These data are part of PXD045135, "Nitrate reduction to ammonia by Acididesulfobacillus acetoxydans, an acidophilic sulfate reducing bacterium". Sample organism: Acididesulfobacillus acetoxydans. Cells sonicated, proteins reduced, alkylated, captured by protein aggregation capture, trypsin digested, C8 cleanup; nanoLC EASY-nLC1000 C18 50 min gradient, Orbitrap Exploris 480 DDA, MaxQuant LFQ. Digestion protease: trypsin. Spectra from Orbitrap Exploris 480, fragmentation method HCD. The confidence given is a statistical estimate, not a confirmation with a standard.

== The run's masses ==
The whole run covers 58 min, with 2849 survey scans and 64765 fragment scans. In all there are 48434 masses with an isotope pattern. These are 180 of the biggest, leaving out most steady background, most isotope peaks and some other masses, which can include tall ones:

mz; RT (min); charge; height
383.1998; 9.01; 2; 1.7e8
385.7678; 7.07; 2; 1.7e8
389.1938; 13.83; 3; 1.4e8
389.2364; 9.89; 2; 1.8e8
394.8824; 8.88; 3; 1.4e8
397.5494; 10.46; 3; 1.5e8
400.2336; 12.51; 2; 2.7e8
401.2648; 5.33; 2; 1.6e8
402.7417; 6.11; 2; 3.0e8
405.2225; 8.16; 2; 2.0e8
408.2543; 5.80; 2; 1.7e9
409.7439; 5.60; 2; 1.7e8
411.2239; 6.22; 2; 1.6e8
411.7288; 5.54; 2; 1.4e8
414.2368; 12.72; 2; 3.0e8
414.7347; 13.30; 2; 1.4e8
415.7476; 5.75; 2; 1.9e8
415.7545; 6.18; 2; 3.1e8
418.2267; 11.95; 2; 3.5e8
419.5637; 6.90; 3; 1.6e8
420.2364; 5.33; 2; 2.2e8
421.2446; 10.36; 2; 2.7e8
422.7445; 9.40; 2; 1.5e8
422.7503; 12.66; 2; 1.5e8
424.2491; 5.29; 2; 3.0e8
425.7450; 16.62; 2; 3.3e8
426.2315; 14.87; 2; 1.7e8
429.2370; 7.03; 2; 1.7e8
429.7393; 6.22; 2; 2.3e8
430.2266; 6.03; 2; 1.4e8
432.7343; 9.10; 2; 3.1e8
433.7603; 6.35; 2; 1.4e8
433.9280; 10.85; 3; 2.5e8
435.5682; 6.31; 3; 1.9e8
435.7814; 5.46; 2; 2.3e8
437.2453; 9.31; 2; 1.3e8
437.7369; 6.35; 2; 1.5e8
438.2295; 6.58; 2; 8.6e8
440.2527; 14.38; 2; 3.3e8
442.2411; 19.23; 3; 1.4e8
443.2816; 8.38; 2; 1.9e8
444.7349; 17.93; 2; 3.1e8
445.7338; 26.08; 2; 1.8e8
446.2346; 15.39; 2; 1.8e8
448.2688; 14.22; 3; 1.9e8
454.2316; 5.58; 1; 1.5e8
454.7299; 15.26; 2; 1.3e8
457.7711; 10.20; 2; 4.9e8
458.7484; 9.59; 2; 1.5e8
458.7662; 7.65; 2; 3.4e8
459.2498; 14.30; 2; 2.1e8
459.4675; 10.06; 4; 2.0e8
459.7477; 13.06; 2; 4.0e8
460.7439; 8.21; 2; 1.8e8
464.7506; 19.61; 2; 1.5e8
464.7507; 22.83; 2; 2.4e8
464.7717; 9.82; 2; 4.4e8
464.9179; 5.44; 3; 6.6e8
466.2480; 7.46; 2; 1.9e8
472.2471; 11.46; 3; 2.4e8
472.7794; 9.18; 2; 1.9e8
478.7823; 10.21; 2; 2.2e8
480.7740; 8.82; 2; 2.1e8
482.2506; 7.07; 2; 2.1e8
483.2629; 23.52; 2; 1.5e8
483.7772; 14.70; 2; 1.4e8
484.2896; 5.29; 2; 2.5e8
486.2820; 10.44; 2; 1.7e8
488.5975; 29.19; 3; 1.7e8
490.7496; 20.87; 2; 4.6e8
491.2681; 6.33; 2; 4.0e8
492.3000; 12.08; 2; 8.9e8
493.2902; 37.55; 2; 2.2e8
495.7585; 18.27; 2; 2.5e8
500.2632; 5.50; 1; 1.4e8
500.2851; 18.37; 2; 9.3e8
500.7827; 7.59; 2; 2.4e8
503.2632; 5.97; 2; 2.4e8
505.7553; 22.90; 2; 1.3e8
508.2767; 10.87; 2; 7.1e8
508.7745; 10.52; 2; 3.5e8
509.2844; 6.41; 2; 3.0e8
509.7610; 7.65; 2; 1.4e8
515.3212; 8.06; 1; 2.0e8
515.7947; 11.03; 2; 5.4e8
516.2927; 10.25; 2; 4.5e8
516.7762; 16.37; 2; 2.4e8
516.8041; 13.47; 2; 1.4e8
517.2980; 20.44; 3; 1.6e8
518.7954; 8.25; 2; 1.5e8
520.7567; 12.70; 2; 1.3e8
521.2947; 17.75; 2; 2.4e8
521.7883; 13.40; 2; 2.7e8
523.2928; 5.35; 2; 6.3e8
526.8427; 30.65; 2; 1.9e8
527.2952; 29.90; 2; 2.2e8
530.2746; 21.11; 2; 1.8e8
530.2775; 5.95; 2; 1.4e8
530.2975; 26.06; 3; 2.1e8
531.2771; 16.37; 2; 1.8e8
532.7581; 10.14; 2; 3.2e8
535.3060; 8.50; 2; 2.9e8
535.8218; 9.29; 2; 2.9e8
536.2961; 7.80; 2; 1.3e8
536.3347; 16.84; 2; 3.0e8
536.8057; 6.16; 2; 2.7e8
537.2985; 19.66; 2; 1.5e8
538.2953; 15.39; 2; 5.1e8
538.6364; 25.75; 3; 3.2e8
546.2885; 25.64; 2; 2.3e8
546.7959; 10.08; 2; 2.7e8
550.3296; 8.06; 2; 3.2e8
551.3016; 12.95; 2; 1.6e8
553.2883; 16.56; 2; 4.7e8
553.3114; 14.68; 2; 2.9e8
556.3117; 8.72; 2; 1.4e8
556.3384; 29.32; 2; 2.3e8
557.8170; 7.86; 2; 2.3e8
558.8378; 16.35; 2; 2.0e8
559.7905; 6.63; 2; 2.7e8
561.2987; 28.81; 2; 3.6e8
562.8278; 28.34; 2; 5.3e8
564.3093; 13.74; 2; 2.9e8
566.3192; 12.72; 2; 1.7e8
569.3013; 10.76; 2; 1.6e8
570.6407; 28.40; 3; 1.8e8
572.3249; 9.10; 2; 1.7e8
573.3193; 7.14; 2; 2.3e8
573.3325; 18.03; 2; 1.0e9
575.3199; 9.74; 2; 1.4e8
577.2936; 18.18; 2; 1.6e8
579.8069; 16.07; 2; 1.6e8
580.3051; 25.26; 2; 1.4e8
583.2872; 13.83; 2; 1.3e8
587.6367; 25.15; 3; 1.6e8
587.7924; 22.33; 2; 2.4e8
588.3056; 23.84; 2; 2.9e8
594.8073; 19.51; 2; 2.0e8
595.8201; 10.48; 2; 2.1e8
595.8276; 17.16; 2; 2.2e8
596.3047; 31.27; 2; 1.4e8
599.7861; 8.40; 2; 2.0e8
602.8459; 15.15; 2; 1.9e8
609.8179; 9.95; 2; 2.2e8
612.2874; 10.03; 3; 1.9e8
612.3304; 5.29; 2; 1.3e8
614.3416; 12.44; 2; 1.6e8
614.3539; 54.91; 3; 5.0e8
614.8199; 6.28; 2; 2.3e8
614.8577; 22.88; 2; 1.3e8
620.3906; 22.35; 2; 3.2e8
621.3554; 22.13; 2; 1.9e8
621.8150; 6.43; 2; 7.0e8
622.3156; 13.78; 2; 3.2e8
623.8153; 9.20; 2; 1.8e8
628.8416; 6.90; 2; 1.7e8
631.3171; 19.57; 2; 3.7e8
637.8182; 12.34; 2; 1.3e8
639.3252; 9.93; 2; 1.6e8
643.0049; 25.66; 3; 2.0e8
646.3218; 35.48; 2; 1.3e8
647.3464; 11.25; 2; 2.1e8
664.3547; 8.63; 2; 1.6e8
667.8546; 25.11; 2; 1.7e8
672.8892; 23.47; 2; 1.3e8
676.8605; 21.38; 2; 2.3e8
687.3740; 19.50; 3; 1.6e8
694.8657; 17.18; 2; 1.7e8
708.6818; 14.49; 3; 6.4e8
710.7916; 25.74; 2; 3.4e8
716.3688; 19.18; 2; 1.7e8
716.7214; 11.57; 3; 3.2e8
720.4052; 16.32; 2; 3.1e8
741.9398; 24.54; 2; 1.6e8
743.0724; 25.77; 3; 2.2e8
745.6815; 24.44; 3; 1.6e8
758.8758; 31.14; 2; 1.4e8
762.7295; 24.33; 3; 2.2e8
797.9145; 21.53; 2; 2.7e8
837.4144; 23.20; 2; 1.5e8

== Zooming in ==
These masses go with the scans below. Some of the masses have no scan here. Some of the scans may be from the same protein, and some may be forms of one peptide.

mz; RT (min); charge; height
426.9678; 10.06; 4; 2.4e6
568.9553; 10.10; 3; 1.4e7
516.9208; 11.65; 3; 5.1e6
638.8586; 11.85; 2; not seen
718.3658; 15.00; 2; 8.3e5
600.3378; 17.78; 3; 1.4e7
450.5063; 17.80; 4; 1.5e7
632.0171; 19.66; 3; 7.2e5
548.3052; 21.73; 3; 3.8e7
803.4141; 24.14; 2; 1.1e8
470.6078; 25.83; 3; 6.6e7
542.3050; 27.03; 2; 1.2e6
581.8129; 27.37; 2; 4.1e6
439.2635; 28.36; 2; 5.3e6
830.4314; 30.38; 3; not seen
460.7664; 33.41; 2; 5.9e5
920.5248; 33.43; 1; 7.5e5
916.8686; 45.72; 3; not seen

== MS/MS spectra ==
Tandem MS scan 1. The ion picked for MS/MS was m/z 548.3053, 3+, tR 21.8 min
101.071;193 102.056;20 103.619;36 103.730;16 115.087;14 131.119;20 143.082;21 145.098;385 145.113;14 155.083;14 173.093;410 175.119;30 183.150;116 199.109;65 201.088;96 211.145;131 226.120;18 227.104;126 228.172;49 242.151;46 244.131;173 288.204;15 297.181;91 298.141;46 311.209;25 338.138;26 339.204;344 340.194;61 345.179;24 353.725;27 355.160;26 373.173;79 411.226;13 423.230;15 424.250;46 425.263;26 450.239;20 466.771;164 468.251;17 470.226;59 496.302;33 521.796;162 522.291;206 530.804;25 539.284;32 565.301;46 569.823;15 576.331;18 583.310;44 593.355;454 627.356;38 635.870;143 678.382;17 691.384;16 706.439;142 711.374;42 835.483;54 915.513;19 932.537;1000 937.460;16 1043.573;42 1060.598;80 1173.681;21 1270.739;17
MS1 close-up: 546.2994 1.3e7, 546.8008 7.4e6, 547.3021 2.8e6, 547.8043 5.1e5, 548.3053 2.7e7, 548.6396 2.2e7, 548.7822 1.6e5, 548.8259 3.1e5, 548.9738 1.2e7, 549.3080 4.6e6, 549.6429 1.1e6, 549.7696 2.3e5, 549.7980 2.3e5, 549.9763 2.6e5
Sequences that fit:
* TAAEPLQPELPAHLR [99%]
Matched peaks:
- 932.537: y8
- 593.355: y5
- 173.093: b2
- 145.098: a2
- 339.204: int. PLQ
- 522.291: y9-NH3 2+
- 101.071: immonium Q
- 244.131: b3
- 466.771: y8 2+
- 521.796: y9-H2O 2+
- 635.870: y11 2+
- 706.439: y6
- 211.145: int. PL
- 227.104: int. EP
- 183.150: int. PL-CO
- 201.088: int. AE
- 297.181: y5 2+
- 1060.598: y9
- 373.173: b4
- 199.109: int. EP-CO
- 470.226: b5
- 835.483: y7
- 242.151: int. LQ
- 298.141: int. AEP
- 565.301: b6-H2O
- 583.310: b6
- 1043.573: y9-NH3
- 711.374: b7
- 627.356: y11-NH3 2+
- 496.302: y4
- 175.119: y1
- 353.725: y6 2+
- 425.263: y3
- 355.160: b4-H2O
- 530.804: y9 2+
- 345.179: a4
- 143.082: int. AA
- 1173.681: y10
- 102.056: immonium E
- 915.513: y8-NH3
- 576.331: y5-NH3
- 226.120: b3-H2O
- 1270.739: y11
- 678.382: int. PLQPEL
- 468.251: int. EPLQ
- 937.460: b9
- 691.384: y12-H2O 2+
- 288.204: y2
- 115.087: int. AA-CO
- 155.083: b2-H2O
- 411.226: int. AEPL

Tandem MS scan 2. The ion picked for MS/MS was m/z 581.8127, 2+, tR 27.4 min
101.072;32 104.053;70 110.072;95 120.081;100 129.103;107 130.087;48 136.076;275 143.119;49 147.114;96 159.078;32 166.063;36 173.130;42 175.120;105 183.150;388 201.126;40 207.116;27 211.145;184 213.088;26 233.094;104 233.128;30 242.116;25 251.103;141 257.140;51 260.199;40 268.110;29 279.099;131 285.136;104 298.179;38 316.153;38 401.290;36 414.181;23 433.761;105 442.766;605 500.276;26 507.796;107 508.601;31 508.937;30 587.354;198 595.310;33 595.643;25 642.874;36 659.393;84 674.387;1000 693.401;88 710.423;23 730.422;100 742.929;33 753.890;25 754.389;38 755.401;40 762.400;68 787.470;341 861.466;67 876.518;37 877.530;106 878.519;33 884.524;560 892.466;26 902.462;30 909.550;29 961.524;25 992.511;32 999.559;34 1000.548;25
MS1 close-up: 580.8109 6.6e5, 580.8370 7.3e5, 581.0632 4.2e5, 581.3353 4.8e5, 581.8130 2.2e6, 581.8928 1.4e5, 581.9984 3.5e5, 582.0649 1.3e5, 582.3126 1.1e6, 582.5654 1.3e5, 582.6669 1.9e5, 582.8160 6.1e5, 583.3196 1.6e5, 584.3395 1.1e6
Sequences that fit:
* YDPLSGELIR [99%]
Matched peaks:
- 674.387: y6
- 442.766: y8 2+
- 884.524: y8
- 183.150: int. PL-CO
- 787.470: y7
- 136.076: immonium Y
- 587.354: y5
- 211.145: int. PL
- 251.103: a2
- 279.099: b2
- 175.120: y1
- 433.761: y8-H2O 2+
- 173.130: int. LS-CO
- 201.126: int. LS
- 298.179: int. PLS
- 401.290: y3
- 999.559: y9
- 213.088: int. DP
- 500.276: y9 2+

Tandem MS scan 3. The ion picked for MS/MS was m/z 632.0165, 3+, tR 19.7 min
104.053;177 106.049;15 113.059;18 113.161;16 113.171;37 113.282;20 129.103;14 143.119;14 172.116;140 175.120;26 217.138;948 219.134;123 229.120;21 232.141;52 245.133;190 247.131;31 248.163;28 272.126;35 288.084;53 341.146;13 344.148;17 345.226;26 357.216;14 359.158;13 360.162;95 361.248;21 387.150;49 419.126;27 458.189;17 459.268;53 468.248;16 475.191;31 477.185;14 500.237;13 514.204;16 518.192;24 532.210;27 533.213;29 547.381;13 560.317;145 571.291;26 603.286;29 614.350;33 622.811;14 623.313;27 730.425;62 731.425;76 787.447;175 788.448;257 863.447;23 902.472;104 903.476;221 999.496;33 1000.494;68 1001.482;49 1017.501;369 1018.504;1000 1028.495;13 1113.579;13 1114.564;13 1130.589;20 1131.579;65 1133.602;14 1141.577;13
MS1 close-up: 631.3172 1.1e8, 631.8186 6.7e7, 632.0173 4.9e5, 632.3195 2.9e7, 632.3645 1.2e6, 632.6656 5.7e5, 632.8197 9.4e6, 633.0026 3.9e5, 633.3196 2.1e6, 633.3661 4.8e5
Sequences that fit: not identified
Several fragments fit a peptide of similar m/z: MIDDGVATNLGR (2+), giving y1 175.120, y2 232.141, b2 245.133, y3 345.226, b3 360.162, y4 459.268, b5 532.210, y5 560.317, y7 730.425, y8 787.447, y9 902.472, y10 1017.501

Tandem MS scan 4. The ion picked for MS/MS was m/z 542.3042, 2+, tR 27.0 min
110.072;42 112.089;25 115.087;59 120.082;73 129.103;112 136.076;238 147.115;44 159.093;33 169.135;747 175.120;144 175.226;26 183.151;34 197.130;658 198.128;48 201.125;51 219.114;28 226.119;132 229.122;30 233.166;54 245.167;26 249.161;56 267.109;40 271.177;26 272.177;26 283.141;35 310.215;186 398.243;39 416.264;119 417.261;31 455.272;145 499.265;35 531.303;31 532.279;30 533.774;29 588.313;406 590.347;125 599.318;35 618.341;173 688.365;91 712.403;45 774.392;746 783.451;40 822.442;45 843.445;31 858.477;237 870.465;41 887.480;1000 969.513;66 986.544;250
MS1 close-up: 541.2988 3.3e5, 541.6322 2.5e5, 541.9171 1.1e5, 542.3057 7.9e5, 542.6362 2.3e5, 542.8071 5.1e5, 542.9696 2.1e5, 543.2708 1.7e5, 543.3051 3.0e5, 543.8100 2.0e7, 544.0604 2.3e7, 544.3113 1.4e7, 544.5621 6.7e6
Sequences that fit:
* PVLWGDQLR [99%]
Matched peaks:
- 887.480: y7
- 169.135: a2
- 774.392: y6
- 197.130: b2
- 588.313: y5
- 986.544: y8
- 310.215: b3
- 175.120: y1
- 416.264: y3
- 969.513: y8-NH3
- 159.093: immonium W
- 271.177: y2-NH3
- 112.089: immonium R-NH3

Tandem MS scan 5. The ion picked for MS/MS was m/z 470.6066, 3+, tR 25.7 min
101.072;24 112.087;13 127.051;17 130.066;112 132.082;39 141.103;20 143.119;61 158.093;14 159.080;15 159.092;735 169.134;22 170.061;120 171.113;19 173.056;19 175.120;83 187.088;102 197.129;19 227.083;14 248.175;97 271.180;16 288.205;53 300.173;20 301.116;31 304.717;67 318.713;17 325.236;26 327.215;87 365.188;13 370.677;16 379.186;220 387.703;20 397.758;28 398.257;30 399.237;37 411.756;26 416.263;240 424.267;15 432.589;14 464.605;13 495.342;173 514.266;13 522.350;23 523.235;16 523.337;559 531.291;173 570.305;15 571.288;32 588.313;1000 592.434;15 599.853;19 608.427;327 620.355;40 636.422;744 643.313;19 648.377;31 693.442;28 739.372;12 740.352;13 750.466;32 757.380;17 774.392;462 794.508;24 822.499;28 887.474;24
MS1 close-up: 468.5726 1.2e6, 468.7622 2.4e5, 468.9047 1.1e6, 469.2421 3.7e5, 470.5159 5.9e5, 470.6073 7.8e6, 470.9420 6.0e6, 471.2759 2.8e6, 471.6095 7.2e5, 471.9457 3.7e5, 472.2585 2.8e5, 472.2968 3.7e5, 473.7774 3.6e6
Relative to scan 4, the neutral mass is about 326.20 Da heavier. Recurring here: scan 4's y1, y3, y5, y6 and y7. Shifted by that mass: that scan's b2 to 523.337 (b5 here), b3 to 636.422 (b6 here).
Sequences that fit:
* GIRPVLWGDQLR [99%]
Matched peaks:
- 588.313: y5
- 636.422: b6
- 159.092: immonium W
- 523.337: b5
- 774.392: y6
- 608.427: a6
- 416.263: y3
- 379.186: y6-NH3 2+
- 531.291: y4
- 495.342: a5
- 327.215: b3
- 175.120: y1
- 143.119: a2
- 288.205: y2
- 620.355: y10 2+
- 399.237: y3-NH3
- 571.288: y5-NH3
- 301.116: int. GDQ
- 822.499: b7
- 411.756: b7 2+
- 887.474: y7
- 101.072: immonium Q
- 794.508: a7
- 169.134: int. PV-CO
- 300.173: int. LW
- 387.703: y6 2+
- 173.056: int. GD
- 197.129: int. PV
- 171.113: b2
- 318.713: b6 2+
- 271.180: y2-NH3
- 570.305: y5-H2O
- 424.267: b4
- 158.093: y1-NH3
- 464.605: parent-H2O 3+
- 112.087: immonium R-NH3
- 514.266: y4-NH3

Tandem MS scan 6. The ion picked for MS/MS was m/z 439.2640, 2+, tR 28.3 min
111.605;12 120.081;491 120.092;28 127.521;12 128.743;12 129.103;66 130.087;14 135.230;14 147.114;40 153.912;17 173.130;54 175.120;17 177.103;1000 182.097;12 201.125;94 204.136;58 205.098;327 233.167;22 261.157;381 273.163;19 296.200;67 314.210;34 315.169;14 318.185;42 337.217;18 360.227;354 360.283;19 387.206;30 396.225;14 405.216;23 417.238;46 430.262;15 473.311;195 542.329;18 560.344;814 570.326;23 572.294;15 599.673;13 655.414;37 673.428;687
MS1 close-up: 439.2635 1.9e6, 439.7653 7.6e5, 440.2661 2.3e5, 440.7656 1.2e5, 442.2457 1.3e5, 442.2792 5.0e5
Sequences that fit:
* GFLSIVGGK [99%]
Matched peaks:
- 177.103: a2
- 560.344: y6
- 673.428: y7
- 120.081: immonium F
- 261.157: y3
- 360.227: y4
- 205.098: b2
- 473.311: y5
- 201.125: int. LS
- 296.200: int. LSI-H2O
- 129.103: y1-H2O
- 204.136: y2
- 173.130: int. LS-CO
- 318.185: b3
- 147.114: y1
- 655.414: y7-H2O
- 314.210: int. LSI
- 387.206: b4-H2O
- 405.216: b4
- 337.217: y7 2+
- 542.329: y6-H2O
- 430.262: parent-H2O 2+
- 130.087: y1-NH3

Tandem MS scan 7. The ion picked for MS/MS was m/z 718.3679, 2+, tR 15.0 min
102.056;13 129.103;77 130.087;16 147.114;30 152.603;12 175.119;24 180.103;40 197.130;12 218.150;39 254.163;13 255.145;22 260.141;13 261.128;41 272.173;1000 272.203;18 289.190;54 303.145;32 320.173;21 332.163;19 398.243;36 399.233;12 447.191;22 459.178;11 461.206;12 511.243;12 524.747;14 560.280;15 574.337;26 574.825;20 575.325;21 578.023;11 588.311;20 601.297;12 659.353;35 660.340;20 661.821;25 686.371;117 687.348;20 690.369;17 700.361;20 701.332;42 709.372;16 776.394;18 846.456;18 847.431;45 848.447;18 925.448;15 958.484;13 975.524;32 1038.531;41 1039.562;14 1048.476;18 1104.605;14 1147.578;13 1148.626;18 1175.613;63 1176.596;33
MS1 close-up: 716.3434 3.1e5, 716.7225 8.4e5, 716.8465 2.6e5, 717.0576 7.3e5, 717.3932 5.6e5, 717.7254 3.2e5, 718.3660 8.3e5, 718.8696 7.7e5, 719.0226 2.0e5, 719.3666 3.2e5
Sequences that fit:
* LM[Oxidation]AEKASDWVAAK [99%]
Matched peaks:
- 686.371: parent-CH4SO 2+
- 129.103: y1-H2O
- 1175.613: y11
- 289.190: y3
- 847.431: y8
- 261.128: b2
- 218.150: y2
- 975.524: y9
- 147.114: y1
- 574.337: y5
- 661.821: y12 2+
- 660.340: b6
- 588.311: y11 2+
- 332.163: b3
- 1048.476: b9
- 776.394: y7
- 130.087: y1-NH3
- 709.372: parent-H2O 2+
- 524.747: b9 2+
- 102.056: immonium E
- 958.484: y9-NH3
- 461.206: b4
- 197.130: b2-CH4SO

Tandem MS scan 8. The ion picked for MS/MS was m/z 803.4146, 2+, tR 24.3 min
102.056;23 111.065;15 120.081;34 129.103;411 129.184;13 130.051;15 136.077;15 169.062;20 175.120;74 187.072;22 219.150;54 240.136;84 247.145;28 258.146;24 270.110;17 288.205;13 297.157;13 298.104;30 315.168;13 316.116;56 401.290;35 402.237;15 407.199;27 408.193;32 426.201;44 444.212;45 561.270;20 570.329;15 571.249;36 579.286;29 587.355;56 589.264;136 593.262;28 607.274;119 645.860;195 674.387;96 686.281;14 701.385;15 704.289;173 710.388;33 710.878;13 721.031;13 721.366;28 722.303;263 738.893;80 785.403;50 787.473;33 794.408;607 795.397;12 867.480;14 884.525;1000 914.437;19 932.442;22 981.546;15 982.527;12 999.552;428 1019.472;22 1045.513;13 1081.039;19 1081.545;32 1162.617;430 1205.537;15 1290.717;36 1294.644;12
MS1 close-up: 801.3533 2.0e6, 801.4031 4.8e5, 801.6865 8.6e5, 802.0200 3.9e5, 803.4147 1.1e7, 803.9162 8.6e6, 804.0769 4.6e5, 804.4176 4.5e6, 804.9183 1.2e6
Relative to scan 2, the neutral mass is about 443.20 Da heavier. Shared peaks include scan 2's y1, y3, y5, y6, y7, y8 and y9. Moved by the same mass: scan 2's b2 to 722.303 (b6 here).
Sequences that fit:
* EGEKYDPLSGELIR [99%]
Matched peaks:
- 884.525: y8
- 794.408: parent-H2O 2+
- 1162.617: y10
- 999.552: y9
- 722.303: b6
- 645.860: y11 2+
- 704.289: b6-H2O
- 589.264: b5-H2O
- 607.274: b5
- 674.387: y6
- 240.136: int. EK-H2O
- 738.893: y13 2+
- 175.120: y1
- 316.116: b3
- 587.355: y5
- 444.212: b4
- 426.201: b4-H2O
- 1290.717: y11
- 401.290: y3
- 787.473: y7
- 710.388: y12 2+
- 298.104: b3-H2O
- 258.146: int. EK
- 102.056: a1
- 187.072: b2
- 932.442: b8
- 1019.472: b9
- 169.062: b2-H2O
- 914.437: b8-H2O
- 570.329: y5-NH3
- 136.077: immonium Y
- 1205.537: b11
- 981.546: y9-H2O
- 315.168: int. GEK
- 288.205: y2
- 297.157: int. GEK-H2O
- 982.527: y9-NH3

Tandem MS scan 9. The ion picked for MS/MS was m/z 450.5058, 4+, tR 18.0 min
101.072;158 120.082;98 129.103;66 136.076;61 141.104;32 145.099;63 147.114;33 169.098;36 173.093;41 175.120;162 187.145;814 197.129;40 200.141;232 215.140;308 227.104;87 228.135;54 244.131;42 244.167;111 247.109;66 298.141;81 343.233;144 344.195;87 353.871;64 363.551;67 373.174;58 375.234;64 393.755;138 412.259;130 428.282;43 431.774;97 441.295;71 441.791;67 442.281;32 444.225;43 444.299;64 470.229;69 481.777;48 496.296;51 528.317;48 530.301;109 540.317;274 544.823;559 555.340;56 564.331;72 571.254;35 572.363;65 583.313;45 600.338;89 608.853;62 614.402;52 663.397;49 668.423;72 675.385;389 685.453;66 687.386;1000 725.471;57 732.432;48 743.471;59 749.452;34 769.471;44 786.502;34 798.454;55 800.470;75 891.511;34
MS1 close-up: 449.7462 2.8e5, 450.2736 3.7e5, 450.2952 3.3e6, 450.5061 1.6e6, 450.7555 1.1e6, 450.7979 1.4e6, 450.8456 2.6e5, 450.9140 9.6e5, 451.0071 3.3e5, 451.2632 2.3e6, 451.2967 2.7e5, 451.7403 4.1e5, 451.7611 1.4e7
Compared with scan 1, the neutral mass is about 156.10 Da heavier. Shared peaks include scan 1's b2, b3, b4, b5, b6 and y1. Shifted by that mass, divided by the ion's charge: scan 1's y5 to 749.452 (y6 here), y5 2+ to 375.234 (y6 2+ here), y6 2+ to 431.774 (y7 2+ here), y8 2+ to 544.823 (y9 2+ here), y9 2+ to 608.853 (y10 2+ here).
Sequences that fit:
* TAAEPLQPELPAHLRR [99%]
Matched peaks:
- 544.823: y9 2+
- 175.120: y1
- 101.072: immonium Q
- 431.774: y7 2+
- 600.338: y10-NH3 2+
- 298.141: int. AEP
- 470.229: b5
- 363.551: y9 3+
- 375.234: y6 2+
- 145.099: a2
- 608.853: y10 2+
- 373.174: b4
- 496.296: y8 2+
- 732.432: y6-NH3
- 583.313: b6
- 244.131: b3
- 173.093: b2
- 749.452: y6

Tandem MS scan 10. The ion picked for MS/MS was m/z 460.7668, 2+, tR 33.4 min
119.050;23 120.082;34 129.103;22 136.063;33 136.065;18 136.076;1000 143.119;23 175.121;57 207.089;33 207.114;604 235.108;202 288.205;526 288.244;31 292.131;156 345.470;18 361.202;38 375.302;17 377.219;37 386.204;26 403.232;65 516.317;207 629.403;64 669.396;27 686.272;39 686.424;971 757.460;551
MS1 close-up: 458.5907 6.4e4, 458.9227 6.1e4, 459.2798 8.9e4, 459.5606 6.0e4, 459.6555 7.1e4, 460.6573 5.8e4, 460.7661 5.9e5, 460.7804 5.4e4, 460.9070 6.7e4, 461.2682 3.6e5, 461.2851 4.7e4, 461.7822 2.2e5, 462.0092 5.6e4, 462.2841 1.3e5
Sequences that fit:
* YAGLLDLR [99%]
Matched peaks:
- 136.076: immonium Y
- 686.424: y6
- 207.114: a2
- 757.460: y7
- 288.205: y2
- 516.317: y4
- 235.108: b2
- 292.131: b3
- 403.232: y3
- 629.403: y5
- 175.121: y1
- 669.396: y6-NH3
- 386.204: y3-NH3

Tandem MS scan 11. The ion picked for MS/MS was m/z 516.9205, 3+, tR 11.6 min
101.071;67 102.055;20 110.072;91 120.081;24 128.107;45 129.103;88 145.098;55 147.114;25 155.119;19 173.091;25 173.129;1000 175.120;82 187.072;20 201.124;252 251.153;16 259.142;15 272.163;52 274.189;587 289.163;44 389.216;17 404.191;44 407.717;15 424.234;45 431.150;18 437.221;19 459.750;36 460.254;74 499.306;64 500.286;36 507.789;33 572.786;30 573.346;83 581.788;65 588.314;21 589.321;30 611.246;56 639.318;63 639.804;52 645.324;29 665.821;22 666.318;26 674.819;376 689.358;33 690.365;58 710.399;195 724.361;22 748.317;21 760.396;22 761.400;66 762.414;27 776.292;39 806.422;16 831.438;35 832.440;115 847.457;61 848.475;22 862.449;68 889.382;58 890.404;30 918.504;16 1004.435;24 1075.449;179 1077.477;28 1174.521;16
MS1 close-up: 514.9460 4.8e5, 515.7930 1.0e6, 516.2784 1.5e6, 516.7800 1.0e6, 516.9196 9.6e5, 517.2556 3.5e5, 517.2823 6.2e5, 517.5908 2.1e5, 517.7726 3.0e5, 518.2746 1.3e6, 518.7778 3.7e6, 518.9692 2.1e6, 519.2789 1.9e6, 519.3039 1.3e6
Sequences that fit:
* TVADEDAHHLADVR [99%]
Matched peaks:
- 173.129: a2
- 274.189: y2
- 674.819: y12 2+
- 201.124: b2
- 710.399: y6
- 110.072: immonium H
- 573.346: y5
- 175.120: y1
- 460.254: y4
- 581.788: y10 2+
- 847.457: y7
- 272.163: b3
- 424.234: y7 2+
- 459.750: y8 2+
- 572.786: y10-H2O 2+
- 666.318: y12-H2O 2+ 13C
- 665.821: y12-H2O 2+
- 724.361: y13 2+
- 102.055: immonium E
- 187.072: int. AD
- 389.216: y3
- 918.504: y8
- 251.153: int. HL

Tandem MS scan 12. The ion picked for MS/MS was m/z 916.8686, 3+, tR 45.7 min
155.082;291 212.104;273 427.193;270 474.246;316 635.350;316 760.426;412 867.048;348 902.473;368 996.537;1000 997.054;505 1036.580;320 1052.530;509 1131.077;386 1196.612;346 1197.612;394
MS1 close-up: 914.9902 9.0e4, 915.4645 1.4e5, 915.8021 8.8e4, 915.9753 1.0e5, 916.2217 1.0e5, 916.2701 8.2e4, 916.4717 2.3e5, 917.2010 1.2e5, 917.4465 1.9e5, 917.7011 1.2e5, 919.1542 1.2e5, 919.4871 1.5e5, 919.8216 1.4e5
Sequences that fit: unknown

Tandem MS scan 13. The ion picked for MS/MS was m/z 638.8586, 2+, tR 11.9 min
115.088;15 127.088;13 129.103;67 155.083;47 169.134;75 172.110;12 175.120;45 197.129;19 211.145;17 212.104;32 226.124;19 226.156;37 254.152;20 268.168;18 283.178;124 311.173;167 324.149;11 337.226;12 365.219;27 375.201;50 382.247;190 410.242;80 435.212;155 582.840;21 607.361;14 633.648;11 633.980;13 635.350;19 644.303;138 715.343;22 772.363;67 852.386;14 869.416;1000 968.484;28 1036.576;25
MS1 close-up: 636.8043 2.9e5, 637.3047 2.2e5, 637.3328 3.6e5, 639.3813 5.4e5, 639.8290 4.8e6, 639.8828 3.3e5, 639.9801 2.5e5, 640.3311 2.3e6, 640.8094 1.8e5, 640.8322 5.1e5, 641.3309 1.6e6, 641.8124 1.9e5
Sequences that fit:
* RDLGSLDFVVR [50%]
Matched peaks:
- 175.120: y1
- 635.350: y5
Apparently also in the isolation window: VGGPVPGAPGDAER (2+), giving b4 311.173, y3 375.201, b5 410.242, y6 644.303, y8 772.363, y9 869.416, y10 968.484

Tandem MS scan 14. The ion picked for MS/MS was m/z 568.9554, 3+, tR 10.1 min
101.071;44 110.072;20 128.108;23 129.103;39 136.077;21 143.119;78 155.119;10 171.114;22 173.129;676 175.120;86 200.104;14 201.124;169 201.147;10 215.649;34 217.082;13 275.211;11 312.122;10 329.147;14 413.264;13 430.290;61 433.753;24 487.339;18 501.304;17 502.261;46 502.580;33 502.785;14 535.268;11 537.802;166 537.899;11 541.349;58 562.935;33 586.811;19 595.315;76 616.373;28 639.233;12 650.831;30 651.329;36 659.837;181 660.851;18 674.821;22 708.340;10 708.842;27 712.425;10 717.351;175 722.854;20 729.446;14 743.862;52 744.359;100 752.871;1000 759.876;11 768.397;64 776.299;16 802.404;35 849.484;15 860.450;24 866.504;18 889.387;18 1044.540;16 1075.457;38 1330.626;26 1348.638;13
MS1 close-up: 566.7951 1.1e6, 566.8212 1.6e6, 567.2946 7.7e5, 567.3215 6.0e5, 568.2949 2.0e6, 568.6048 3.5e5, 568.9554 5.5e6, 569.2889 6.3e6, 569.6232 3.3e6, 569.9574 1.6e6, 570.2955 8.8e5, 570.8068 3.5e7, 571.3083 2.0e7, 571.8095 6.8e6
Against scan 11, the neutral mass is about 156.10 Da heavier. The peaks in common include that scan's b2 and y1. Shifted by that mass, divided by the ion's charge: that scan's y2 to 430.290 (y3 here), y5 to 729.446 (y6 here), y6 to 866.504 (y7 here), y8 2+ to 537.802 (y9 2+ here), y10 2+ to 659.837 (y11 2+ here).
Sequences that fit:
* TVADEDAHHLADVRR [99%]
Matched peaks:
- 752.871: y13 2+
- 173.129: a2
- 659.837: y11 2+
- 717.351: y12 2+
- 201.124: b2
- 537.802: y9 2+
- 744.359: y13-NH3 2+
- 175.120: y1
- 143.119: int. VA-CO
- 595.315: y10 2+
- 430.290: y3
- 743.862: y13-H2O 2+
- 651.329: y11-NH3 2+
- 802.404: y14 2+
- 215.649: y3 2+
- 650.831: y11-H2O 2+
- 708.842: y12-NH3 2+
- 433.753: y7 2+
- 171.114: int. VA
- 110.072: immonium H
- 866.504: y7
- 729.446: y6
- 413.264: y3-NH3
- 535.268: y14 3+
- 708.340: y12-H2O 2+

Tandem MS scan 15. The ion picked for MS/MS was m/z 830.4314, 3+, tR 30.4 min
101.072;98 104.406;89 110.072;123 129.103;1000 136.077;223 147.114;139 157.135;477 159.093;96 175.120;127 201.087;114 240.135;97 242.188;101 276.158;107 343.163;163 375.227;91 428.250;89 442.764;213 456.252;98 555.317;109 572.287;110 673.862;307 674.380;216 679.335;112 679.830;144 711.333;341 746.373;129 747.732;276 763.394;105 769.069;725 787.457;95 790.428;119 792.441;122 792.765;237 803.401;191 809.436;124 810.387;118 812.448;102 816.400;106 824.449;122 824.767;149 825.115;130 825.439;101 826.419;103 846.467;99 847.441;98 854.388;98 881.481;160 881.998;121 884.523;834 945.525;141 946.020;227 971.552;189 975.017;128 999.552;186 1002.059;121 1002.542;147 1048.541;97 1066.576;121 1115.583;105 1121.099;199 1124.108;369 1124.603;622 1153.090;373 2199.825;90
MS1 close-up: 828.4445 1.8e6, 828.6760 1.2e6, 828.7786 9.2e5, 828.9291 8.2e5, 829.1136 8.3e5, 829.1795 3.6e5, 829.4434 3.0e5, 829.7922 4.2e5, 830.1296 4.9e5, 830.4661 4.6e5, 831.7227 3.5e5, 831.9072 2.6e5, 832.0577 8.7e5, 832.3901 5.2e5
Compared with scan 8, this peptide measures about 883.46 Da heavier. Shared peaks include scan 8's y1, y6, y8 and y9.
Sequences that fit:
* ALPLM[Oxidation]WREGEKYDPLSGELIR [90%]
Matched peaks:
- 884.523: y8
- 157.135: a2
- 1153.090: y19 2+
- 136.077: immonium Y
- 674.380: y6
- 442.764: y8 2+
- 803.401: b13 2+
- 999.552: y9
- 824.767: parent-NH3 3+
- 175.120: y1
- 159.093: immonium W

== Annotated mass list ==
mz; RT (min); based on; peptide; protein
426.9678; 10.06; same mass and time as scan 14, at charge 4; TVADEDAHHLADVRR; glycerol-3-phosphate dehydrogenase (A0A8S0W2E3)
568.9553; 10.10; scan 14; TVADEDAHHLADVRR; glycerol-3-phosphate dehydrogenase (A0A8S0W2E3)
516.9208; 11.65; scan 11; TVADEDAHHLADVR; glycerol-3-phosphate dehydrogenase (A0A8S0W2E3)
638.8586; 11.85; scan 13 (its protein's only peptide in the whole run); RDLGSLDFVVR (uncertain); VanZ like family (A0A8S0W5G7), if the peptide is right (rests on one peptide)
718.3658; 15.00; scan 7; LM[Oxidation]AEKASDWVAAK; glycerol-3-phosphate dehydrogenase (A0A8S0W2E3)
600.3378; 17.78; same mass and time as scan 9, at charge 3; TAAEPLQPELPAHLRR; glycerol-3-phosphate dehydrogenase (A0A8S0W2E3)
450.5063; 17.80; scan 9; TAAEPLQPELPAHLRR; glycerol-3-phosphate dehydrogenase (A0A8S0W2E3)
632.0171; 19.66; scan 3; not assigned; -
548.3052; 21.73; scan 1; TAAEPLQPELPAHLR; glycerol-3-phosphate dehydrogenase (A0A8S0W2E3)
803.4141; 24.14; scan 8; EGEKYDPLSGELIR; glycerol-3-phosphate dehydrogenase (A0A8S0W2E3)
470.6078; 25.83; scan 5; GIRPVLWGDQLR; glycerol-3-phosphate dehydrogenase (A0A8S0W2E3)
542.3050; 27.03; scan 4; PVLWGDQLR; glycerol-3-phosphate dehydrogenase (A0A8S0W2E3)
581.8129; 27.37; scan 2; YDPLSGELIR; glycerol-3-phosphate dehydrogenase (A0A8S0W2E3)
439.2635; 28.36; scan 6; GFLSIVGGK; glycerol-3-phosphate dehydrogenase (A0A8S0W2E3)
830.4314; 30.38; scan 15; ALPLM[Oxidation]WREGEKYDPLSGELIR; glycerol-3-phosphate dehydrogenase (A0A8S0W2E3)
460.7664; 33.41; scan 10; YAGLLDLR; glycerol-3-phosphate dehydrogenase (A0A8S0W2E3)
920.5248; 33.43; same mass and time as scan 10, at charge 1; YAGLLDLR; glycerol-3-phosphate dehydrogenase (A0A8S0W2E3)
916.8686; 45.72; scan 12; not assigned; -

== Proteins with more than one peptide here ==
- Scans 1, 2, 4, 5, 6, 7, 8, 9, 10, 11, 14 and 15: 12 peptides of glycerol-3-phosphate dehydrogenase (DEACI_1301, A0A8S0W2E3). These scans cover residues 353-361, 367-379, 388-403, 456-470, 488-508, 516-527 and 536-543 of its 549 residues.